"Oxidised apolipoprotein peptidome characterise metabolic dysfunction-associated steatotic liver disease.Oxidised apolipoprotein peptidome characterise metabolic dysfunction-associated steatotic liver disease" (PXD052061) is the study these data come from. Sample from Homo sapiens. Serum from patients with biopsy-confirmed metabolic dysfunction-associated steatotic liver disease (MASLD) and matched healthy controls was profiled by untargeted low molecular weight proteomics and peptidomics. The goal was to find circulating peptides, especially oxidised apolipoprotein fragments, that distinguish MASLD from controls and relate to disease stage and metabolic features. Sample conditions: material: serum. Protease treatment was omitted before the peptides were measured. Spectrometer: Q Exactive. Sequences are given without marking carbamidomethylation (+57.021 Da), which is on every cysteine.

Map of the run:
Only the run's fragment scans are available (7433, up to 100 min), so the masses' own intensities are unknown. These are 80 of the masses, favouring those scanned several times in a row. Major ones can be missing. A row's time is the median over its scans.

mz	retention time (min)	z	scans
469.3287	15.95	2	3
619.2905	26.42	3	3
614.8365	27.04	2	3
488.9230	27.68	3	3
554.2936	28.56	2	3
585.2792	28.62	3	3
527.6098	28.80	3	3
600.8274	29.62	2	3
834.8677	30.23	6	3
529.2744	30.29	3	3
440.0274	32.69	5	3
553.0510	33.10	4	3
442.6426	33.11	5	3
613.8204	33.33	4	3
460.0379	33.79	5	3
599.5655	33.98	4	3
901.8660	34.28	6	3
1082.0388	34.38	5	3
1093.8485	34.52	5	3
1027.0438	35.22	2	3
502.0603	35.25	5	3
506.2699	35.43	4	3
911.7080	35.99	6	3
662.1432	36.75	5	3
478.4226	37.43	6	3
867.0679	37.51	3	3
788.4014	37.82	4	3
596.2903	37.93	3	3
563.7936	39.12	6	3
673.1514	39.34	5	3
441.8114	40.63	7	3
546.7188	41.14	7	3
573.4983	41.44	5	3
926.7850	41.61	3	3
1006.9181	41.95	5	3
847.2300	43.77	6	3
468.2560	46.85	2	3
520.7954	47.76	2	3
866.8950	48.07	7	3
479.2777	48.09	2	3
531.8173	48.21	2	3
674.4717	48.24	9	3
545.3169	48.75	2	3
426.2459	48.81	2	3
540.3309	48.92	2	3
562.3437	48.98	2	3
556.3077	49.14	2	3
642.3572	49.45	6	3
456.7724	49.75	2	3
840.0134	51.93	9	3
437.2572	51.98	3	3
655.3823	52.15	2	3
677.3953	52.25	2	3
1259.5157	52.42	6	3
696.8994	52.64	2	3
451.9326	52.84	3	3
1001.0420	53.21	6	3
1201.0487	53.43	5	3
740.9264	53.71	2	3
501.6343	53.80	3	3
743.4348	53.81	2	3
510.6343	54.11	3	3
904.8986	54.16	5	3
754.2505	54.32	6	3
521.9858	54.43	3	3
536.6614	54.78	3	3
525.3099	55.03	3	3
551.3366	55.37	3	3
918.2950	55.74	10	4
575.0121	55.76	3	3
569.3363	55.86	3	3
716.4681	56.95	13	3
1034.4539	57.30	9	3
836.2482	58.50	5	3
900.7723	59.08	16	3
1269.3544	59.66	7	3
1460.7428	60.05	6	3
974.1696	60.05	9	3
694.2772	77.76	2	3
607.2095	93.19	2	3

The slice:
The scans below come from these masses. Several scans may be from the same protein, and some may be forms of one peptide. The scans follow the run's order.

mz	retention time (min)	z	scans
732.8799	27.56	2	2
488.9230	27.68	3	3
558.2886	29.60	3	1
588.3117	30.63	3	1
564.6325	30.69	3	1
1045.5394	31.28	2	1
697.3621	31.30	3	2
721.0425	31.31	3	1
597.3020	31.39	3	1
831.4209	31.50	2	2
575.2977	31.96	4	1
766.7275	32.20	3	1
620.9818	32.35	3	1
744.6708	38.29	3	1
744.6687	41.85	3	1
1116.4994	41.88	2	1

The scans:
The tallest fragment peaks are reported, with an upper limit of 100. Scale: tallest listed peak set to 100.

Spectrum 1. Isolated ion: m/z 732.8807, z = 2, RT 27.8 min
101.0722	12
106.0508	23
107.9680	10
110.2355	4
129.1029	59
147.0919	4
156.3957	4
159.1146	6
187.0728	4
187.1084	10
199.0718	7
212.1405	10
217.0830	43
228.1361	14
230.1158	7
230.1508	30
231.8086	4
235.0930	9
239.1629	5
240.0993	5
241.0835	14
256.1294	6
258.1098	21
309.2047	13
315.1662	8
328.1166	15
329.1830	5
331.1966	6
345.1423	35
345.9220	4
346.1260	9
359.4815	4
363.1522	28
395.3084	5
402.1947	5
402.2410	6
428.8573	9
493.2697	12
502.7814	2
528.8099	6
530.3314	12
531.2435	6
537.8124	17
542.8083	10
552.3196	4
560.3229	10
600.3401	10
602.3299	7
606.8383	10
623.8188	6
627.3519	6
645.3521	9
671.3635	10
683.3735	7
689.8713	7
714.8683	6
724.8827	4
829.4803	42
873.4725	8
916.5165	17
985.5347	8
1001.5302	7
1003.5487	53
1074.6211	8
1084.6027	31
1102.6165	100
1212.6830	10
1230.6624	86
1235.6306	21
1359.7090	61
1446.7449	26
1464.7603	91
Candidate: TKTAKDALSSVQES (99%)
Annotated peaks: imm Q = 101.0722, y1 = 106.0508, int SV-CO = 159.1146, int DA = 187.0728, int SV = 187.1084, b2-H2O = 212.1405, y2-H2O = 217.0830, int VQ = 228.1361, int QE-CO = 230.1158, b2 = 230.1508, y2 = 235.0930, int QE-H2O = 240.0993, int QE = 258.1098, int AKD = 315.1662, b3 = 331.1966, y3-H2O = 345.1423, y3-NH3 = 346.1260, y3 = 363.1522, b4 = 402.2410, b10-H2O++ = 493.2697, b5 = 530.3314, y5-H2O = 531.2435, b11-H2O++ = 542.8083, b12-H2O++ = 606.8383, b6-H2O = 627.3519, b6 = 645.3521, b13-H2O++ = 671.3635, b8 = 829.4803, b9 = 916.5165, b10-H2O = 985.5347, b10 = 1003.5487, a11 = 1074.6211, b11-H2O = 1084.6027, b11 = 1102.6165, b12 = 1230.6624, y12 = 1235.6306, b13 = 1359.7090, precursor = 1464.7603

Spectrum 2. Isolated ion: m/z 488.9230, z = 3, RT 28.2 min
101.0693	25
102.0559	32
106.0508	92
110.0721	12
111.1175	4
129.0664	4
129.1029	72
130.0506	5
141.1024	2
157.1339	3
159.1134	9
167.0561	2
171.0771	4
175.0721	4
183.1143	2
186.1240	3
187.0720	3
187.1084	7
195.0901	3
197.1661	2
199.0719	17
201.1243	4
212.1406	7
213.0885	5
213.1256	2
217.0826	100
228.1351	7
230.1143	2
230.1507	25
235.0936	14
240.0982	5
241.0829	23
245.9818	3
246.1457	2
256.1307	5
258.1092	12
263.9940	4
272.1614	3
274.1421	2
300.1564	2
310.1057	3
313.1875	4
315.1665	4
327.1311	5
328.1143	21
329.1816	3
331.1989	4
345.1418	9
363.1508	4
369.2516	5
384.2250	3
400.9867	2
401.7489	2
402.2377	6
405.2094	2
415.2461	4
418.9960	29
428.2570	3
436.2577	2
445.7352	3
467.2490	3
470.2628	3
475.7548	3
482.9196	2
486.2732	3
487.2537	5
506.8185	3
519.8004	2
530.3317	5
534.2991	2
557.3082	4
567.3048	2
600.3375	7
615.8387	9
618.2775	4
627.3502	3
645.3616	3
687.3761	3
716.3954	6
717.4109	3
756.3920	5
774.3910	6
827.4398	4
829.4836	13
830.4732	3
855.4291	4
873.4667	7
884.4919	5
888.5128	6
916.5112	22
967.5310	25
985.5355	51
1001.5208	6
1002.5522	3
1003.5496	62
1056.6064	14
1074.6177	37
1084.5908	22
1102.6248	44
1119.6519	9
Same neutral mass as scan 1, at another charge and at about the same time. Recurring here: that scan's b6, b8, b9, b10, b11, y1, y2 and y3.
Candidate: TKTAKDALSSVQES (99%)
Annotated peaks: imm E = 102.0559, y1 = 106.0508, int SV-CO = 159.1134, int SS = 175.0721, int LS-H2O = 183.1143, int DA = 187.0720, int SV = 187.1084, int LS = 201.1243, b2-H2O = 212.1406, b2-NH3 = 213.1256, y2-H2O = 217.0826, int VQ = 228.1351, int QE-CO = 230.1143, b2 = 230.1507, y2 = 235.0936, int QE-H2O = 240.0982, int SSV-H2O = 256.1307, int QE = 258.1092, int ALS = 272.1614, int SSV = 274.1421, int DAL = 300.1564, b3-H2O = 313.1875, int AKD = 315.1665, b3 = 331.1989, y3-H2O = 345.1418, y3 = 363.1508, b4-H2O = 384.2250, b4 = 402.2377, b8++ = 415.2461, precursor-H2O+++ = 482.9196, b5 = 530.3317, b12++ = 615.8387, y6-H2O = 618.2775, b6-H2O = 627.3502, b6 = 645.3616, b7 = 716.3954, b8 = 829.4836, b9 = 916.5112, b10-H2O = 985.5355, b10 = 1003.5496, a11 = 1074.6177, b11-H2O = 1084.5908, b11 = 1102.6248

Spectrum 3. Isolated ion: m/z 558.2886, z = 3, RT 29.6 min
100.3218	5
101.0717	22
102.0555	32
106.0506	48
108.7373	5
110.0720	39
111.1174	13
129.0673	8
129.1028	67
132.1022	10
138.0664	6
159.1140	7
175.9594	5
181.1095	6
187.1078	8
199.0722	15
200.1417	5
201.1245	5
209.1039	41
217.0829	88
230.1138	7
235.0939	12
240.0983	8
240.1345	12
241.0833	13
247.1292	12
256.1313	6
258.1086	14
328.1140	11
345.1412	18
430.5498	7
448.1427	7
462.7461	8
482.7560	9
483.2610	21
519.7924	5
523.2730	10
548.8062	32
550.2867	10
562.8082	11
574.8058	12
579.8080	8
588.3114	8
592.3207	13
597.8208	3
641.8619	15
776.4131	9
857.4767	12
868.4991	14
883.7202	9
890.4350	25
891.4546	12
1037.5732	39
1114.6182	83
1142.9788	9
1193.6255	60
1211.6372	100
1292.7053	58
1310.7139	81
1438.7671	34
Relative to scan 2, this peptide measures about 208.10 Da heavier. The peaks in common include scan 2's y1 and y2. Shifted by that mass: scan 2's b8 to 1037.5732 (b10 here), b10 to 1211.6372 (b12 here), b11 to 1310.7139 (b13 here).
Candidate: HATKTAKDALSSVQES (99%)
Annotated peaks: imm Q = 101.0717, imm E = 102.0555, y1 = 106.0506, imm H = 110.0720, int SV-CO = 159.1140, a2 = 181.1095, int SV = 187.1078, int AK = 200.1417, int LS = 201.1245, b2 = 209.1039, y2-H2O = 217.0829, int QE-CO = 230.1138, y2 = 235.0939, int QE-H2O = 240.0983, int QE = 258.1086, y3-H2O = 345.1412, b9++ = 462.7461, b11++ = 562.8082, b6-H2O = 592.3207, b12-NH3++ = 597.8208, b10 = 1037.5732, b12-H2O = 1193.6255, b12 = 1211.6372, b13-H2O = 1292.7053, b13 = 1310.7139, b14 = 1438.7671

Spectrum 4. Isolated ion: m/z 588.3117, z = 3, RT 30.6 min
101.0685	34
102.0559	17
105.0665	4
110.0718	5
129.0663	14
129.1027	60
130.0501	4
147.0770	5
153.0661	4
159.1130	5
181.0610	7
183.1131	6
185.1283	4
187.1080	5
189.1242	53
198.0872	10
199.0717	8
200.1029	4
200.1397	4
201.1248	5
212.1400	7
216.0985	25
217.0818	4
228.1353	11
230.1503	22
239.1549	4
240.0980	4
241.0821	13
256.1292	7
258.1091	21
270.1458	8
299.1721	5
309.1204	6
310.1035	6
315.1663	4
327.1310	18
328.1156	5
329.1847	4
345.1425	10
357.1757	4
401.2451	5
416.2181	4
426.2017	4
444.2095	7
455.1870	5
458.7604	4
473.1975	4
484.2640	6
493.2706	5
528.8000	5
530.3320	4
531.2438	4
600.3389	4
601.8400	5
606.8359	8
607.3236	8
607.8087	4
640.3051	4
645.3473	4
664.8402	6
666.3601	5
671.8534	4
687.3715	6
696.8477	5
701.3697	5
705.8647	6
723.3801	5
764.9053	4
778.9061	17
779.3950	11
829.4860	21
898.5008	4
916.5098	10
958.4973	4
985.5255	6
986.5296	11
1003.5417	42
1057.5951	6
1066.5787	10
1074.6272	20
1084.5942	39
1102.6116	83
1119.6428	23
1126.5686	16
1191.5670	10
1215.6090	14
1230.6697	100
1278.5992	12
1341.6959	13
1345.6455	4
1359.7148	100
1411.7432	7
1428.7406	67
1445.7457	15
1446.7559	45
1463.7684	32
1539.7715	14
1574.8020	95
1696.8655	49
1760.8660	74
Against scan 2, this peptide measures about 298.17 Da heavier. Shared peaks include scan 2's b2, b5, b8, b9, b10 and b11.
Candidate: TKTAKDALSSVQESQVA (99%)
Annotated peaks: imm E = 102.0559, int SV-CO = 159.1130, int LS-H2O = 183.1131, int AL = 185.1283, int SV = 187.1080, y2 = 189.1242, int SQ-H2O = 198.0872, int ES-H2O = 199.0717, int AK = 200.1397, int LS = 201.1248, b2-H2O = 212.1400, int SQ = 216.0985, int ES = 217.0818, int VQ = 228.1353, b2 = 230.1503, int QE-H2O = 240.0980, int QE = 258.1091, y3-H2O = 299.1721, int AKD = 315.1663, int QES-H2O = 327.1310, int QES = 345.1425, int VQE = 357.1757, int TAKD = 416.2181, int SVQE = 444.2095, b9++ = 458.7604, int QESQ = 473.1975, b10-H2O++ = 493.2706, b5 = 530.3320, b12-H2O++ = 606.8359, b12-NH3++ = 607.3236, b13-NH3++ = 671.8534, b15-H2O++ = 778.9061, b15-NH3++ = 779.3950, b8 = 829.4860, b9-H2O = 898.5008, b9 = 916.5098, b10-H2O = 985.5255, b10 = 1003.5417, b11-H2O = 1084.5942, b11 = 1102.6116, b12 = 1230.6697, b13-H2O = 1341.6959, b13 = 1359.7148, b14-H2O = 1428.7406, b14 = 1446.7559, b15 = 1574.8020

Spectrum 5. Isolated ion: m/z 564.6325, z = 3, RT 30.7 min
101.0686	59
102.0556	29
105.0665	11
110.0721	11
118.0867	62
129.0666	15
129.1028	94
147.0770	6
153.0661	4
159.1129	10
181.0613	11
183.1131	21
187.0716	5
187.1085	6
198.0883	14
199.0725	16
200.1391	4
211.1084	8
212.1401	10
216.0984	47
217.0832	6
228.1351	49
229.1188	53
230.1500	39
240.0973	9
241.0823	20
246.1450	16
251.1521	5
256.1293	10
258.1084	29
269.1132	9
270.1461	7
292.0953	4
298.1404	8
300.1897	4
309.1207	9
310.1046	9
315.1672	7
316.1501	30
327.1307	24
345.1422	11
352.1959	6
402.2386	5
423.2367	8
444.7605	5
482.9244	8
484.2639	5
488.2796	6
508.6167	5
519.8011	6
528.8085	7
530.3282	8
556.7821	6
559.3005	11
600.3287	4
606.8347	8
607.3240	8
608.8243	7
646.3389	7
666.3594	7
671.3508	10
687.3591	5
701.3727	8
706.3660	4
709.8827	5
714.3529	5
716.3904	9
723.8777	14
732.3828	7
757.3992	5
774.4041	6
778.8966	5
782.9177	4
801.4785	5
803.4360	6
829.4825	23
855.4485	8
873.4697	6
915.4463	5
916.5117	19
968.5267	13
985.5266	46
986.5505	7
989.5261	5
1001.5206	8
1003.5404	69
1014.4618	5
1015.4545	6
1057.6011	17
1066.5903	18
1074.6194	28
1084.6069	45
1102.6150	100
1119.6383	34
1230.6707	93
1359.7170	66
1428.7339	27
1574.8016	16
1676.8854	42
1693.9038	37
Relative to scan 4, this peptide measures about 71.04 Da lighter. The peaks in common include scan 4's b5, b8, b9, b10, b11, b12, b13 and b15. Shifted by that mass: scan 4's y2 to 118.0867 (y1 here).
Candidate: TKTAKDALSSVQESQV (99%)
Annotated peaks: imm E = 102.0556, y1 = 118.0867, int SV-CO = 159.1129, int DA = 187.0716, int SV = 187.1085, int SQ-H2O = 198.0883, int ES-H2O = 199.0725, int AK = 200.1391, b2-H2O = 212.1401, int SQ = 216.0984, int ES = 217.0832, y2-H2O = 228.1351, y2-NH3 = 229.1188, b2 = 230.1500, int QE-H2O = 240.0973, y2 = 246.1450, int QE = 258.1084, y3-H2O = 315.1672, y3-NH3 = 316.1501, int QES-H2O = 327.1307, int QES = 345.1422, b4 = 402.2386, b5 = 530.3282, b12-H2O++ = 606.8347, b12-NH3++ = 607.3240, b13-H2O++ = 671.3508, b7 = 716.3904, b14++ = 723.8777, b15-H2O++ = 778.8966, a8 = 801.4785, b8 = 829.4825, b9 = 916.5117, b10-H2O = 985.5266, b10 = 1003.5404, a11 = 1074.6194, b11-H2O = 1084.6069, b11 = 1102.6150, b12 = 1230.6707, b13 = 1359.7170, b14-H2O = 1428.7339, b15 = 1574.8016

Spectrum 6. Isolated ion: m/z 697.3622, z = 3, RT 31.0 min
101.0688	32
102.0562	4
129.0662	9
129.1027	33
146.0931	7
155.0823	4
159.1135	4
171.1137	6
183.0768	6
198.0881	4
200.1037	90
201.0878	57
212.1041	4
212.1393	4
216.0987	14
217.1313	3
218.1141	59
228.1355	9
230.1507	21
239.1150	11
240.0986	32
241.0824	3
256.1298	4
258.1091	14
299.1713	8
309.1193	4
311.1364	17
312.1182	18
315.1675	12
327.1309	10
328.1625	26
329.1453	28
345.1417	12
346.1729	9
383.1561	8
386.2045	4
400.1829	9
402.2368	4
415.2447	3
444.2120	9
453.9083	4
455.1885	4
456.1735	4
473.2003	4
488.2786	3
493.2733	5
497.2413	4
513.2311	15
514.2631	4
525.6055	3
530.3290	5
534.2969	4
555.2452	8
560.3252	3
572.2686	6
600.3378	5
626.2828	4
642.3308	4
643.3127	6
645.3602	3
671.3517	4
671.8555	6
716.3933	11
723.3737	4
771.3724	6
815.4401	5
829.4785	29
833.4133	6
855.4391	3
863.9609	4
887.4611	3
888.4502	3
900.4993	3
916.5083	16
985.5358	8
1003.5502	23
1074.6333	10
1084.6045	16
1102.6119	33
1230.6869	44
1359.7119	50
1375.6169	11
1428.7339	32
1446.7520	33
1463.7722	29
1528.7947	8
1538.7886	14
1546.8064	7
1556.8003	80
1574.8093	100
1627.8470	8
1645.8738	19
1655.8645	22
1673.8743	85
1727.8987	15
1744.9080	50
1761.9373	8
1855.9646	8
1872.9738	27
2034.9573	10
Compared with scan 4, the neutral mass is about 327.15 Da heavier. Shared peaks include that scan's b8, b9, b10, b11, b12, b13, b14 and b15.
Candidate: TKTAKDALSSVQESQVAQQA (99%)
Annotated peaks: imm E = 102.0562, int VA = 171.1137, int SQ-H2O = 198.0881, y2-H2O = 200.1037, y2-NH3 = 201.0878, b2-H2O = 212.1393, int SQ = 216.0987, y2 = 218.1141, int VQ = 228.1355, b2 = 230.1507, int QE-H2O = 240.0986, int QE = 258.1091, int QVA = 299.1713, int AKD = 315.1675, int QES-H2O = 327.1309, y3-H2O = 328.1625, y3-NH3 = 329.1453, int QES = 345.1417, y3 = 346.1729, int AKDA = 386.2045, y4-NH3 = 400.1829, b4 = 402.2368, b8++ = 415.2447, int SVQE = 444.2120, int QESQ = 473.2003, b10-H2O++ = 493.2733, b5 = 530.3290, b6 = 645.3602, b13-H2O++ = 671.3517, b13-NH3++ = 671.8555, b7 = 716.3933, b8 = 829.4785, b17-H2O++ = 863.9609, b9 = 916.5083, b10-H2O = 985.5358, b10 = 1003.5502, b11-H2O = 1084.6045, b11 = 1102.6119, b12 = 1230.6869, b13 = 1359.7119, b14-H2O = 1428.7339, b14 = 1446.7520, a15 = 1546.8064, b15-H2O = 1556.8003, b15 = 1574.8093, a16 = 1645.8738, b16-H2O = 1655.8645, b16 = 1673.8743, b17-NH3 = 1727.8987, b17 = 1744.9080, b18-NH3 = 1855.9646, b18 = 1872.9738

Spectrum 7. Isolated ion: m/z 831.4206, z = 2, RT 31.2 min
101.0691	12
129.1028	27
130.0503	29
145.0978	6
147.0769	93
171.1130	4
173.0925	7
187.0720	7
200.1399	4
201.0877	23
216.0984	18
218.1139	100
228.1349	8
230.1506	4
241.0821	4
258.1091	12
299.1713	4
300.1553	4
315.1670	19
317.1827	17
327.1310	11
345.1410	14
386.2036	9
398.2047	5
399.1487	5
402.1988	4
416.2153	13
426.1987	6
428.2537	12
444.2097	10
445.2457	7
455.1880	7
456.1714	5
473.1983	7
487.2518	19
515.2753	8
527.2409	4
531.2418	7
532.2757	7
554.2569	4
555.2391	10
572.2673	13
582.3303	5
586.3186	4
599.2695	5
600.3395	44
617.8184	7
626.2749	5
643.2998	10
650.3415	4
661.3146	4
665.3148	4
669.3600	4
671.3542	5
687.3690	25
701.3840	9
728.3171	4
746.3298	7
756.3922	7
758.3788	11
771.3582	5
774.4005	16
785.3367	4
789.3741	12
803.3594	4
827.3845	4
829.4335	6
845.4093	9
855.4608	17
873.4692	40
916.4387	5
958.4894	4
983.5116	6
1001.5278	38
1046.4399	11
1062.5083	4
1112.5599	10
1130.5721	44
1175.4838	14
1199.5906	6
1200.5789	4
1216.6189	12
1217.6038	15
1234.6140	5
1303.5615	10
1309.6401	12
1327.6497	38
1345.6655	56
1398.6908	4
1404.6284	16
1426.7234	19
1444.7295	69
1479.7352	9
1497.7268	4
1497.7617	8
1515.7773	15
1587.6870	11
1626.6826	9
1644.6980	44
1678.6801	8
Candidate: TAKDALSSVQESQVAQ (99%)
Annotated peaks: y1-NH3 = 130.0503, a2 = 145.0978, y1 = 147.0769, int VA = 171.1130, b2 = 173.0925, int DA = 187.0720, int AK = 200.1399, y2-NH3 = 201.0877, int SQ = 216.0984, y2 = 218.1139, int VQ = 228.1349, int QE = 258.1091, y3-H2O = 299.1713, y3-NH3 = 300.1553, int AKD = 315.1670, y3 = 317.1827, int QES-H2O = 327.1310, int QES = 345.1410, int AKDA = 386.2036, b4-H2O = 398.2047, int SSVQ = 402.1988, b4 = 416.2153, int KDAL = 428.2537, int SVQE = 444.2097, y4 = 445.2457, int QESQ = 473.1983, b5 = 487.2518, y5 = 532.2757, b6-H2O = 582.3303, b6 = 600.3395, y6-H2O = 643.2998, y6 = 661.3146, b7-H2O = 669.3600, b7 = 687.3690, b8-H2O = 756.3922, y7-H2O = 771.3582, b8 = 774.4005, y7 = 789.3741, b9-H2O = 855.4608, b9 = 873.4692, b10-H2O = 983.5116, b10 = 1001.5278, y10 = 1062.5083, b11-H2O = 1112.5599, b11 = 1130.5721, b12-H2O = 1199.5906, b12-NH3 = 1200.5789, b12 = 1217.6038, b13-H2O = 1327.6497, b13 = 1345.6655, b14-H2O = 1426.7234, b14 = 1444.7295, b15-H2O = 1497.7617, b15 = 1515.7773

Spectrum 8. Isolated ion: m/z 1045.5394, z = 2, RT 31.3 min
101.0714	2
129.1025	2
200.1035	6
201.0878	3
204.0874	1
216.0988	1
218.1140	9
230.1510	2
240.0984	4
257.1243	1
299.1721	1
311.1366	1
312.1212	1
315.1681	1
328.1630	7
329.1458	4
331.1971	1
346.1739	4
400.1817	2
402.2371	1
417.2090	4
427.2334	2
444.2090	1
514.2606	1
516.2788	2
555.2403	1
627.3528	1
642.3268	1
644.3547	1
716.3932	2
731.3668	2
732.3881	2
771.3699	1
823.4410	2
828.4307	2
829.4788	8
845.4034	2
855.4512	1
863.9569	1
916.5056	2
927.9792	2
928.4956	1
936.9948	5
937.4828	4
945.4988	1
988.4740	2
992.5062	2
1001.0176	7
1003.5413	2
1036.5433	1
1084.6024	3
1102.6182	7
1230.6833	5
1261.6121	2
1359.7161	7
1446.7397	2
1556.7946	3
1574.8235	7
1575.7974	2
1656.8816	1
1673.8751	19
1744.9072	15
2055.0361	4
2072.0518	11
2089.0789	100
The same neutral mass as scan 6, in a different charge state and at about the same time. Recurring here: that scan's b12, b13, b14, b15, b16, b17, y2 and y3.
Candidate: TKTAKDALSSVQESQVAQQA (99%)
Annotated peaks: imm Q = 101.0714, y2-H2O = 200.1035, y2-NH3 = 201.0878, int SQ = 216.0988, y2 = 218.1140, b2 = 230.1510, int QQ = 257.1243, int QVA = 299.1721, int AKD = 315.1681, y3-H2O = 328.1630, y3-NH3 = 329.1458, b3 = 331.1971, y3 = 346.1739, y4-NH3 = 400.1817, b4 = 402.2371, y4 = 417.2090, int QVAQ = 427.2334, int SVQE = 444.2090, y5 = 516.2788, b6-H2O = 627.3528, b7 = 716.3932, y7 = 731.3668, b16-H2O++ = 828.4307, b8 = 829.4788, b17-H2O++ = 863.9569, b9 = 916.5056, b18-H2O++ = 927.9792, b18++ = 936.9948, y9 = 988.4740, b19-NH3++ = 992.5062, b19++ = 1001.0176, b10 = 1003.5413, precursor-H2O++ = 1036.5433, b11-H2O = 1084.6024, b11 = 1102.6182, b12 = 1230.6833, y12 = 1261.6121, b13 = 1359.7161, b14 = 1446.7397, b15-H2O = 1556.7946, b15 = 1574.8235, b16 = 1673.8751, b17 = 1744.9072

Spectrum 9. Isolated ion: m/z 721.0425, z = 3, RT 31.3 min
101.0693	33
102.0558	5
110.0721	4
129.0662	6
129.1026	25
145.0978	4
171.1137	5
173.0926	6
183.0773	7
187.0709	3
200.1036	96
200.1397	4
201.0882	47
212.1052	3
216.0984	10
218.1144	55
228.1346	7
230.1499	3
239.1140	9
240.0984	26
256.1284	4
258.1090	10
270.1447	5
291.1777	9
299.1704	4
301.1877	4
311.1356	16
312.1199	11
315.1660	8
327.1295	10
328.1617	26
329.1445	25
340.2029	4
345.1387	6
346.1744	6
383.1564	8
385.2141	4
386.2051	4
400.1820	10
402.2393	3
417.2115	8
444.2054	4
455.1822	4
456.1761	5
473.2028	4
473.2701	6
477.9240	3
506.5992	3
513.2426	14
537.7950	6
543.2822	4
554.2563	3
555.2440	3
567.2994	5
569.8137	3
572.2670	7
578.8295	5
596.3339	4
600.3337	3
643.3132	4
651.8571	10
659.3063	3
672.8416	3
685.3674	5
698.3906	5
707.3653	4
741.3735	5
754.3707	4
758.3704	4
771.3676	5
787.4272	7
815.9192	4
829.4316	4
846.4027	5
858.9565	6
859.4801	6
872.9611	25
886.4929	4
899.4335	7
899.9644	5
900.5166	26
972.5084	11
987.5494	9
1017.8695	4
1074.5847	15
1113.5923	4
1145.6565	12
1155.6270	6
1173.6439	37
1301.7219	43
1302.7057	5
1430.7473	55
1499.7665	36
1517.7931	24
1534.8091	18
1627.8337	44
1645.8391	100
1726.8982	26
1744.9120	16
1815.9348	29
Against scan 6, this peptide measures about 71.04 Da heavier. The peaks in common include scan 6's y2 and y3. Shifted by that mass: scan 6's b2 to 301.1877 (b3 here), b4 to 473.2701 (b5 here), b7 to 787.4272 (b8 here), b8 to 900.5166 (b9 here), b9 to 987.5494 (b10 here).
Candidate: ATKTAKDALSSVQESQVAQQA (99%)
Annotated peaks: imm E = 102.0558, a2 = 145.0978, int VA = 171.1137, b2 = 173.0926, int DA = 187.0709, y2-H2O = 200.1036, int AK = 200.1397, y2-NH3 = 201.0882, int SQ = 216.0984, y2 = 218.1144, b5-H2O++ = 228.1346, int TK = 230.1499, int QE-H2O = 240.0984, int QE = 258.1090, int QVA = 299.1704, b3 = 301.1877, int AKD = 315.1660, int QES-H2O = 327.1295, y3-H2O = 328.1617, y3-NH3 = 329.1445, int QES = 345.1387, y3 = 346.1744, b4-NH3 = 385.2141, int AKDA = 386.2051, y4-NH3 = 400.1820, b4 = 402.2393, y4 = 417.2115, int QESQ = 473.2028, b5 = 473.2701, b11++ = 537.7950, b7-H2O = 698.3906, b14-NH3++ = 707.3653, b8 = 787.4272, b17++ = 872.9611, b18-NH3++ = 899.9644, b9 = 900.5166, b19++ = 972.5084, b10 = 987.5494, b11 = 1074.5847, a12 = 1145.6565, b12-H2O = 1155.6270, b12 = 1173.6439, b13 = 1301.7219, b14 = 1430.7473, b15-H2O = 1499.7665, b15 = 1517.7931, b16-H2O = 1627.8337, b16 = 1645.8391, b17-H2O = 1726.8982, b17 = 1744.9120, b18 = 1815.9348

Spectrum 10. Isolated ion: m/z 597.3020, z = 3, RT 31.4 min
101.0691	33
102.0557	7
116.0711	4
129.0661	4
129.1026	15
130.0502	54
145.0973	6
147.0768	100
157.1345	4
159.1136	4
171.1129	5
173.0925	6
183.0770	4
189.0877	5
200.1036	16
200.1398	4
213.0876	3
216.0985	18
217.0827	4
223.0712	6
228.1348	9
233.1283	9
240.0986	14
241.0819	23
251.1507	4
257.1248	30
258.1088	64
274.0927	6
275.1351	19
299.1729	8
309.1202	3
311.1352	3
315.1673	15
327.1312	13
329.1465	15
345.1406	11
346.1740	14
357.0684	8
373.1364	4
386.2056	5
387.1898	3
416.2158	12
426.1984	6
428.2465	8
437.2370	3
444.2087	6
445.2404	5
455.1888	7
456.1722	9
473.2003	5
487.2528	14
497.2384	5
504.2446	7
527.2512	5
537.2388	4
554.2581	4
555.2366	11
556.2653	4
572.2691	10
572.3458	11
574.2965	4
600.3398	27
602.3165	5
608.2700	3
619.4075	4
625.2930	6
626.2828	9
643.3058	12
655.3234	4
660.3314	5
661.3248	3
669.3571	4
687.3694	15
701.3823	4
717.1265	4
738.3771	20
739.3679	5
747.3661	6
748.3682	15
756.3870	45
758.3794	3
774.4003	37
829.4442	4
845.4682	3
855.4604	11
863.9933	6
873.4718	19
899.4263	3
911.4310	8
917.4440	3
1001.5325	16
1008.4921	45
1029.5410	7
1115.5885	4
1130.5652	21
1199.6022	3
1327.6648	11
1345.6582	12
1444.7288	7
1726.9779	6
Relative to scan 7, this peptide measures about 128.06 Da heavier. Shared peaks include scan 7's b7, b8, b9, b10, b11, b13, b14 and y1. Moved by the same mass: that scan's y2 to 346.1740 (y3 here), y3 to 445.2404 (y4 here), y5 to 660.3314 (y6 here), y7 to 917.4440 (y8 here).
Candidate: TAKDALSSVQESQVAQQ (99%)
Annotated peaks: imm E = 102.0557, y1-H2O = 129.0661, y1-NH3 = 130.0502, a2 = 145.0973, y1 = 147.0768, int VA = 171.1129, b2 = 173.0925, int ES-CO = 189.0877, int AQ = 200.1036, int AK = 200.1398, int SQ = 216.0985, int ES = 217.0827, int VQ = 228.1348, y2-H2O = 257.1248, y2-NH3 = 258.1088, y2 = 275.1351, int QVA = 299.1729, int AKD = 315.1673, int QES-H2O = 327.1312, y3-NH3 = 329.1465, int QES = 345.1406, y3 = 346.1740, int AKDA = 386.2056, int DALS = 387.1898, b4 = 416.2158, b9++ = 437.2370, int SVQE = 444.2087, y4 = 445.2404, int QESQ = 473.2003, b5 = 487.2528, y5-NH3 = 556.2653, a6 = 572.3458, b6 = 600.3398, y6-NH3 = 643.3058, y6 = 660.3314, b7-H2O = 669.3571, b7 = 687.3694, b8-H2O = 756.3870, b15++ = 758.3794, b8 = 774.4003, b9-H2O = 855.4604, b9 = 873.4718, y8-H2O = 899.4263, y8 = 917.4440, b10 = 1001.5325, b11 = 1130.5652, b12-H2O = 1199.6022, b13-H2O = 1327.6648, b13 = 1345.6582, b14 = 1444.7288

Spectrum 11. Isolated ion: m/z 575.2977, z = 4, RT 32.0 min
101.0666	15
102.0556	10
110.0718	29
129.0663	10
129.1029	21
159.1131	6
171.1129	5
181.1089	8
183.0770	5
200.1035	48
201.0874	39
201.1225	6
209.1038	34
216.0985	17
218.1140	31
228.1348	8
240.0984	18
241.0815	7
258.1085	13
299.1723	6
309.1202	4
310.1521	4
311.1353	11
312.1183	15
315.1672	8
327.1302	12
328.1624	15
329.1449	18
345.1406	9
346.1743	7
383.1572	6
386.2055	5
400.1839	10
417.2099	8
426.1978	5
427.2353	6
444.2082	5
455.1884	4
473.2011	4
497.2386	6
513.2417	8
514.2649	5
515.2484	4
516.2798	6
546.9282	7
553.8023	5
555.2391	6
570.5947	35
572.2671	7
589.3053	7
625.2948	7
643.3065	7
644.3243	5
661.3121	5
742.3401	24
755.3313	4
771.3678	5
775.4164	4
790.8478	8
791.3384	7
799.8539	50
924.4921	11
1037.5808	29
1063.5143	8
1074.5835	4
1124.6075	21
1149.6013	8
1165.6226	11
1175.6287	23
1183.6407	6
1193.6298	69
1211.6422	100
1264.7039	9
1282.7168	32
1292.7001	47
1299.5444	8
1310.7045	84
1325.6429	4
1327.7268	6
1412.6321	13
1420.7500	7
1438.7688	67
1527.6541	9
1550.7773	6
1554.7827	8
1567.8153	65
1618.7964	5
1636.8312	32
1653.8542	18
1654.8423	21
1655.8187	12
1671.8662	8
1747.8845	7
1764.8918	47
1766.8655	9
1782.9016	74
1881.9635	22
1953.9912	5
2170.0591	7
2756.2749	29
Compared with scan 9, the neutral mass is about 137.06 Da heavier. The peaks in common include scan 9's y2, y3 and y4. Moved by the same mass: that scan's b2 to 310.1521 (b3 here), b8 to 924.4921 (b9 here), b9 to 1037.5808 (b10 here), b10 to 1124.6075 (b11 here), b11 to 1211.6422 (b12 here).
Candidate: HATKTAKDALSSVQESQVAQQA (99%)
Annotated peaks: imm E = 102.0556, imm H = 110.0718, int VA = 171.1129, a2 = 181.1089, y2-H2O = 200.1035, y2-NH3 = 201.0874, int LS = 201.1225, b2 = 209.1038, int SQ = 216.0985, y2 = 218.1140, int VQ = 228.1348, int QE-H2O = 240.0984, int QE = 258.1085, int QVA = 299.1723, b3 = 310.1521, int AKD = 315.1672, int QES-H2O = 327.1302, y3-H2O = 328.1624, y3-NH3 = 329.1449, int QES = 345.1406, y3 = 346.1743, int AKDA = 386.2055, y4-NH3 = 400.1839, y4 = 417.2099, b8++ = 427.2353, int SVQE = 444.2082, int QESQ = 473.2011, y5 = 516.2798, b11-H2O++ = 553.8023, b9 = 924.4921, b10 = 1037.5808, b11 = 1124.6075, a12 = 1183.6407, b12-H2O = 1193.6298, b12 = 1211.6422, a13 = 1282.7168, b13-H2O = 1292.7001, b13 = 1310.7045, b14-H2O = 1420.7500, b14 = 1438.7688, b15-NH3 = 1550.7773, b15 = 1567.8153, b16-H2O = 1636.8312, b16 = 1654.8423, b17-H2O = 1764.8918, b17 = 1782.9016, b18 = 1881.9635

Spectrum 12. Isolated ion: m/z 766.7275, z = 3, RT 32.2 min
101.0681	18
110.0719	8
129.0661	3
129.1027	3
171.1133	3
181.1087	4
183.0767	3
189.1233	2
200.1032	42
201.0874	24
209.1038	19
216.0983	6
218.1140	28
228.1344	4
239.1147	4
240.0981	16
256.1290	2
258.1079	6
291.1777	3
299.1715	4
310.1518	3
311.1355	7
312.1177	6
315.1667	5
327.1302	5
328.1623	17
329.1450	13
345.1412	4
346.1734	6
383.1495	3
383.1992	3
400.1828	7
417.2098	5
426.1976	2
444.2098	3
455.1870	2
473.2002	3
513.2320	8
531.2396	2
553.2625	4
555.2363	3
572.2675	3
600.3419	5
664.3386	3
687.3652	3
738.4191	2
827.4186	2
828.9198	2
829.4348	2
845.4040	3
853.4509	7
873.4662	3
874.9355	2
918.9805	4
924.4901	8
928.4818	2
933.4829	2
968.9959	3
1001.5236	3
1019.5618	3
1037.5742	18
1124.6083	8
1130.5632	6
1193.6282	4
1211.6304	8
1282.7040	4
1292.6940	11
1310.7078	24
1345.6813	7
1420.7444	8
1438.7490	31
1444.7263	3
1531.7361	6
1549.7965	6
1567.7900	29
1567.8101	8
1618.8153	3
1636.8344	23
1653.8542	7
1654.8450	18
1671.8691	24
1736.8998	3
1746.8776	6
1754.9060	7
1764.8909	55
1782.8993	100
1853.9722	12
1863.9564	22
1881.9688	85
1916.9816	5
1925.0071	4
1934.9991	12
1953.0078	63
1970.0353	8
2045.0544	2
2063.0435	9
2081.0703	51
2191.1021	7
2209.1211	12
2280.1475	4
Same neutral mass as scan 11, at another charge and at about the same time. Shared peaks include scan 11's b13, b15, b16, b17, b18, y2, y3 and y4.
Candidate: HATKTAKDALSSVQESQVAQQA (99%)
Annotated peaks: imm H = 110.0719, int VA = 171.1133, a2 = 181.1087, y2-H2O = 200.1032, y2-NH3 = 201.0874, b2 = 209.1038, int SQ = 216.0983, y2 = 218.1140, int VQ = 228.1344, int QE-H2O = 240.0981, int QE = 258.1079, int QVA = 299.1715, b3 = 310.1518, int AKD = 315.1667, int QES-H2O = 327.1302, y3-H2O = 328.1623, y3-NH3 = 329.1450, int QES = 345.1412, y3 = 346.1734, y4-NH3 = 400.1828, y4 = 417.2098, int SVQE = 444.2098, int QESQ = 473.2002, b8 = 853.4509, b9 = 924.4901, b10-H2O = 1019.5618, b10 = 1037.5742, b11 = 1124.6083, b12-H2O = 1193.6282, b12 = 1211.6304, b13-H2O = 1292.6940, b13 = 1310.7078, b14-H2O = 1420.7444, b15-H2O = 1549.7965, b15 = 1567.8101, b16-H2O = 1636.8344, b16 = 1654.8450, a17 = 1754.9060, b17-H2O = 1764.8909, b17 = 1782.8993, a18 = 1853.9722, b18-H2O = 1863.9564, b18 = 1881.9688, a19 = 1925.0071, b19-H2O = 1934.9991, b19 = 1953.0078, b20-H2O = 2063.0435, b20 = 2081.0703, b21-H2O = 2191.1021, b21 = 2209.1211

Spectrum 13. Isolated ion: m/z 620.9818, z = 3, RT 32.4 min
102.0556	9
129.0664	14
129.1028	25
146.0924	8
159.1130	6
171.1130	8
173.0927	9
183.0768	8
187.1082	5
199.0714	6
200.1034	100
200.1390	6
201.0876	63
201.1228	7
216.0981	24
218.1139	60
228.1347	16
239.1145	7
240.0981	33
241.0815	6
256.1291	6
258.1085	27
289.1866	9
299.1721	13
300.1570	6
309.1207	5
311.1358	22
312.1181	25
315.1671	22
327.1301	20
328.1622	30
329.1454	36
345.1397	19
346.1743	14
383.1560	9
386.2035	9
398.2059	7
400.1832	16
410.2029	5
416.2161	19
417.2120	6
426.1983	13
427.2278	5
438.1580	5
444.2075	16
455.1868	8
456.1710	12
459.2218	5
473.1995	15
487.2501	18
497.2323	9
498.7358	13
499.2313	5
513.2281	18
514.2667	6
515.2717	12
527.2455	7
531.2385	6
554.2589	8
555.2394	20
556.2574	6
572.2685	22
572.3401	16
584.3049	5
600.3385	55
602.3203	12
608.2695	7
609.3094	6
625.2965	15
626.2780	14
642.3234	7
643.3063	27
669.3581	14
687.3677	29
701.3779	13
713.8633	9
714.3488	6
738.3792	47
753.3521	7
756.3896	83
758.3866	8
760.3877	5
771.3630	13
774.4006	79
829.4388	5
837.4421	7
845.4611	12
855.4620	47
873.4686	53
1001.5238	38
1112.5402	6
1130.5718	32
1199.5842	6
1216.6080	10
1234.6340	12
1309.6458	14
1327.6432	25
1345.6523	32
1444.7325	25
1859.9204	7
Against scan 10, this peptide measures about 71.04 Da heavier. The peaks in common include that scan's b7, b8, b9, b10, b11, b13, b14 and b15++. Shifted by that mass: that scan's y1 to 218.1139 (y2 here), y2 to 346.1743 (y3 here), y3 to 417.2120 (y4 here).
Candidate: TAKDALSSVQESQVAQQA (99%)
Annotated peaks: imm E = 102.0556, int SV-CO = 159.1130, int VA = 171.1130, b2 = 173.0927, int SV = 187.1082, y2-H2O = 200.1034, int AK = 200.1390, y2-NH3 = 201.0876, int LS = 201.1228, int SQ = 216.0981, y2 = 218.1139, int VQ = 228.1347, int QE-H2O = 240.0981, int QE = 258.1085, int QVA = 299.1721, int DAL = 300.1570, int AKD = 315.1671, int QES-H2O = 327.1301, y3-H2O = 328.1622, y3-NH3 = 329.1454, int QES = 345.1397, y3 = 346.1743, int AKDA = 386.2035, b4-H2O = 398.2059, y4-NH3 = 400.1832, b4 = 416.2161, y4 = 417.2120, int QVAQ = 427.2278, int SVQE = 444.2075, int QESQ = 473.1995, b5 = 487.2501, a6 = 572.3401, b6 = 600.3385, b12++ = 609.3094, b7-H2O = 669.3581, b7 = 687.3677, b14-H2O++ = 713.8633, y7-NH3 = 714.3488, b8-H2O = 756.3896, b15++ = 758.3866, b8 = 774.4006, b9-H2O = 855.4620, b9 = 873.4686, b10 = 1001.5238, b11 = 1130.5718, b12-H2O = 1199.5842, b13-H2O = 1327.6432, b13 = 1345.6523, b14 = 1444.7325

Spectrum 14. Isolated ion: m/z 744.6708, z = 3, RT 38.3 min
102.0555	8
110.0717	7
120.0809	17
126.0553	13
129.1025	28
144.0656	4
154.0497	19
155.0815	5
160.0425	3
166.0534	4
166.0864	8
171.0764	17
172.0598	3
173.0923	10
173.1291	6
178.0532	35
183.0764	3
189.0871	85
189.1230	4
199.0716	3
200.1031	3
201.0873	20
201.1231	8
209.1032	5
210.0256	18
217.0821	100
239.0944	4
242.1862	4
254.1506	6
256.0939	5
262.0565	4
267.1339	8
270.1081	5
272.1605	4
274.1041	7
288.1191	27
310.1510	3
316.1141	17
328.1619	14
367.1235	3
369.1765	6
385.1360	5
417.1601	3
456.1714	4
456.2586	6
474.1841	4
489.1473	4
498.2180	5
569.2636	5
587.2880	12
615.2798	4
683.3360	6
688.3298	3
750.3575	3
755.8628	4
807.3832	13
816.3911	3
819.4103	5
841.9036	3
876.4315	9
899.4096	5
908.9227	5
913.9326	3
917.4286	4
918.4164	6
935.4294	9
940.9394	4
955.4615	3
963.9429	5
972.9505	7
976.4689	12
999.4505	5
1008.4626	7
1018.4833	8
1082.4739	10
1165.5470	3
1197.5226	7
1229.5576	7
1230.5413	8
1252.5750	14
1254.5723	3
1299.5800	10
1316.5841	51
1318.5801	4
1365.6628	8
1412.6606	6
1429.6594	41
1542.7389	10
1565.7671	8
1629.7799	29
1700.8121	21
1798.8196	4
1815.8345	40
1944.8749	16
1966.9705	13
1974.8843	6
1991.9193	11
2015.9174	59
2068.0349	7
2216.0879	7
Candidate: SEAEDASLLSFM[+15.9949]QGYMKHAT (99%)
Annotated peaks: y1-H2O = 102.0555, imm H = 110.0717, imm F = 120.0809, y2-H2O = 173.0923, int SL-CO = 173.1291, int EA-H2O = 183.0764, a2 = 189.0871, b2-H2O = 199.0716, int EA = 201.0873, int SL = 201.1231, int HA = 209.1032, b2 = 217.0821, int ASL-H2O = 254.1506, int DAS-H2O = 256.0939, b3-H2O = 270.1081, int ASL = 272.1605, int DAS = 274.1041, b3 = 288.1191, y3-H2O = 310.1510, int AED = 316.1141, y3 = 328.1619, b4 = 417.1601, y4 = 456.2586, y5 = 587.2880, y10++ = 615.2798, y6 = 750.3575, y7 = 807.3832, y15-H2O++ = 841.9036, y16-H2O++ = 899.4096, y8-H2O = 917.4286, y8-NH3 = 918.4164, y8 = 935.4294, y17-CH4SO++ = 940.9394, y17-H2O++ = 963.9429, y17++ = 972.9505, y18-CH4SO++ = 976.4689, y18-H2O++ = 999.4505, y18++ = 1008.4626, y9-CH4SO = 1018.4833, y9 = 1082.4739, y10-CH4SO = 1165.5470, y10 = 1229.5576, y11-CH4SO = 1252.5750, y11 = 1316.5841, y12-CH4SO = 1365.6628, y12 = 1429.6594, y13 = 1542.7389, y14-CH4SO = 1565.7671, y14 = 1629.7799, y15 = 1700.8121, y16-NH3 = 1798.8196, y16 = 1815.8345, y17 = 1944.8749, y18 = 2015.9174

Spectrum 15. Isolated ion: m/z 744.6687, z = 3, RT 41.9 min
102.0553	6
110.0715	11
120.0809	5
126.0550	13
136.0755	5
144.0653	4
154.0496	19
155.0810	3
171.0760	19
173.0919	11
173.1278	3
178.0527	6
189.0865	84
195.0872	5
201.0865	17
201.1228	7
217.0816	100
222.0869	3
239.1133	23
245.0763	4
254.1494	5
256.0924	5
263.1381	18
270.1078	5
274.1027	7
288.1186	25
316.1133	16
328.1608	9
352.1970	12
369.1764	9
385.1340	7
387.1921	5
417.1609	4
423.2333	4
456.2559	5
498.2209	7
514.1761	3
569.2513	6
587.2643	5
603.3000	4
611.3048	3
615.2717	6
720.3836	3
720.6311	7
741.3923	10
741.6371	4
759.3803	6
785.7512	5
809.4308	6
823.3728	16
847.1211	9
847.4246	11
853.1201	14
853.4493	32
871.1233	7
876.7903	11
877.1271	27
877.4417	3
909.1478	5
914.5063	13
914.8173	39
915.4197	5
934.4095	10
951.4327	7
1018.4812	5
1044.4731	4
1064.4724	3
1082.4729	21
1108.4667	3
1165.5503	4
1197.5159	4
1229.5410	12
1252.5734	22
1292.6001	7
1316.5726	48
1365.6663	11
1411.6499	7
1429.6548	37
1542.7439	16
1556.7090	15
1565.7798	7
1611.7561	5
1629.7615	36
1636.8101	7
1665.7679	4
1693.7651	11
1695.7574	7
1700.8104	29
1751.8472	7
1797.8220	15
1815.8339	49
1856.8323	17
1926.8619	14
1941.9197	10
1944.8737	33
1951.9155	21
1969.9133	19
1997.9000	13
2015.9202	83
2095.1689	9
Same precursor as scan 14, but 4 min later. A modification may sit on another residue here, which would move the fragments between the two sites. The peaks in common include scan 14's y11, y12, y13, y14, y15, y16, y17 and y18.
Candidate: SEAEDASLLSFMQGYM[+15.9949]KHAT (99%)
Annotated peaks: y1-H2O = 102.0553, imm H = 110.0715, imm F = 120.0809, imm Y = 136.0755, y2-H2O = 173.0919, int SL-CO = 173.1278, a2 = 189.0865, int EA = 201.0865, int SL = 201.1228, b2 = 217.0816, int ED = 245.0763, int DAS-H2O = 256.0924, b3-H2O = 270.1078, int DAS = 274.1027, b3 = 288.1186, int AED = 316.1133, y3 = 328.1608, b4 = 417.1609, y4 = 456.2559, b5-H2O = 514.1761, y10++ = 615.2717, y7-CH4SO = 759.3803, y7 = 823.3728, y8-NH3 = 934.4095, y8 = 951.4327, y9-CH4SO = 1018.4812, y9-H2O = 1064.4724, y9 = 1082.4729, y10-CH4SO = 1165.5503, y10 = 1229.5410, y11-CH4SO = 1252.5734, y11 = 1316.5726, y12-CH4SO = 1365.6663, y12-H2O = 1411.6499, y12 = 1429.6548, y13 = 1542.7439, y14-CH4SO = 1565.7798, y14-H2O = 1611.7561, y14 = 1629.7615, y15-CH4SO = 1636.8101, y15 = 1700.8104, y16-CH4SO = 1751.8472, y16-H2O = 1797.8220, y16 = 1815.8339, y17-H2O = 1926.8619, y17 = 1944.8737, y18-CH4SO = 1951.9155, y18-H2O = 1997.9000, y18 = 2015.9202

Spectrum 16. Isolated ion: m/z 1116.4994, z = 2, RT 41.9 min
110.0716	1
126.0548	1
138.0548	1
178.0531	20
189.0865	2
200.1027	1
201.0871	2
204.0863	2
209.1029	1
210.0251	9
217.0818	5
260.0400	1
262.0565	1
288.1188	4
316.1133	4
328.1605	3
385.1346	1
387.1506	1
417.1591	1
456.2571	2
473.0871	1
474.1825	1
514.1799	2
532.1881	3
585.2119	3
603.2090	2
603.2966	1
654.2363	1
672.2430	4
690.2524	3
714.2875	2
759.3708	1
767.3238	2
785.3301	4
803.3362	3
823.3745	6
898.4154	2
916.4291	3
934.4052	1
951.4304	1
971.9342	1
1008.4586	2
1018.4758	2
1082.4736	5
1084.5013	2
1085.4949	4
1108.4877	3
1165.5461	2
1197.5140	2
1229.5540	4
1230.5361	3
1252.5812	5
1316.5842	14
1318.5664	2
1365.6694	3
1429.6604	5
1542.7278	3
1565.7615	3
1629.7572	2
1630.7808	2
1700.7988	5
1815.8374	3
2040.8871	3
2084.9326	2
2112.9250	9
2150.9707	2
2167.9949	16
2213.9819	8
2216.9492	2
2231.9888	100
Same neutral mass as scan 15, at another charge and at about the same time. Recurring here: that scan's y9, y10, y11, y12, y13, y14, y15 and y16.
Candidate: SEAEDASLLSFMQGYM[+15.9949]KHAT (99%)
Annotated peaks: imm H = 110.0716, a2 = 189.0865, b2 = 217.0818, b3 = 288.1188, int AED = 316.1133, y3 = 328.1605, int AEDA = 387.1506, b4 = 417.1591, y4 = 456.2571, b5-H2O = 514.1799, b5 = 532.1881, b6-H2O = 585.2119, y5 = 603.2966, b7-H2O = 672.2430, b7 = 690.2524, b8-H2O = 785.3301, b8 = 803.3362, y7 = 823.3745, b9-H2O = 898.4154, b9 = 916.4291, y8-NH3 = 934.4052, y8 = 951.4304, y18++ = 1008.4586, y9-CH4SO = 1018.4758, y9 = 1082.4736, precursor-CH4SO++ = 1084.5013, y10-CH4SO = 1165.5461, y10 = 1229.5540, y11-CH4SO = 1252.5812, y11 = 1316.5842, y12 = 1429.6604, y13 = 1542.7278, y14 = 1629.7572, y15 = 1700.7988, y16 = 1815.8374, a19 = 2084.9326, b19 = 2112.9250, precursor = 2231.9888

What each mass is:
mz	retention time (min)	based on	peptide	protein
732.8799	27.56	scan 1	TKTAKDALSSVQES	APOC3
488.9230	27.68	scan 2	TKTAKDALSSVQES	APOC3
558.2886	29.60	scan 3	HATKTAKDALSSVQES	APOC3
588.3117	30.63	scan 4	TKTAKDALSSVQESQVA	APOC3
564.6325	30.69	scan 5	TKTAKDALSSVQESQV	APOC3
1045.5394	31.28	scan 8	TKTAKDALSSVQESQVAQQA	APOC3
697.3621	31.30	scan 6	TKTAKDALSSVQESQVAQQA	APOC3
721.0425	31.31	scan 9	ATKTAKDALSSVQESQVAQQA	APOC3
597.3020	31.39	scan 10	TAKDALSSVQESQVAQQ	APOC3
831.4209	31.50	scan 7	TAKDALSSVQESQVAQ	APOC3
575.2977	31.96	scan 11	HATKTAKDALSSVQESQVAQQA	APOC3
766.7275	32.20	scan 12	HATKTAKDALSSVQESQVAQQA	APOC3
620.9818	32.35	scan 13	TAKDALSSVQESQVAQQA	APOC3
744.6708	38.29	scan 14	SEAEDASLLSFM[+15.9949]QGYMKHAT	APOC3
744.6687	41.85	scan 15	SEAEDASLLSFMQGYM[+15.9949]KHAT	APOC3
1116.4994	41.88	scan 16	SEAEDASLLSFMQGYM[+15.9949]KHAT	APOC3

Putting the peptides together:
- Scans 1, 2, 3, 4, 5, 6, 7, 8, 9, 10, 11, 12, 13, 14, 15 and 16: 11 peptides of Apolipoprotein C-III (APOC3, P02656). These scans cover residues 21-59 of its 99 residues.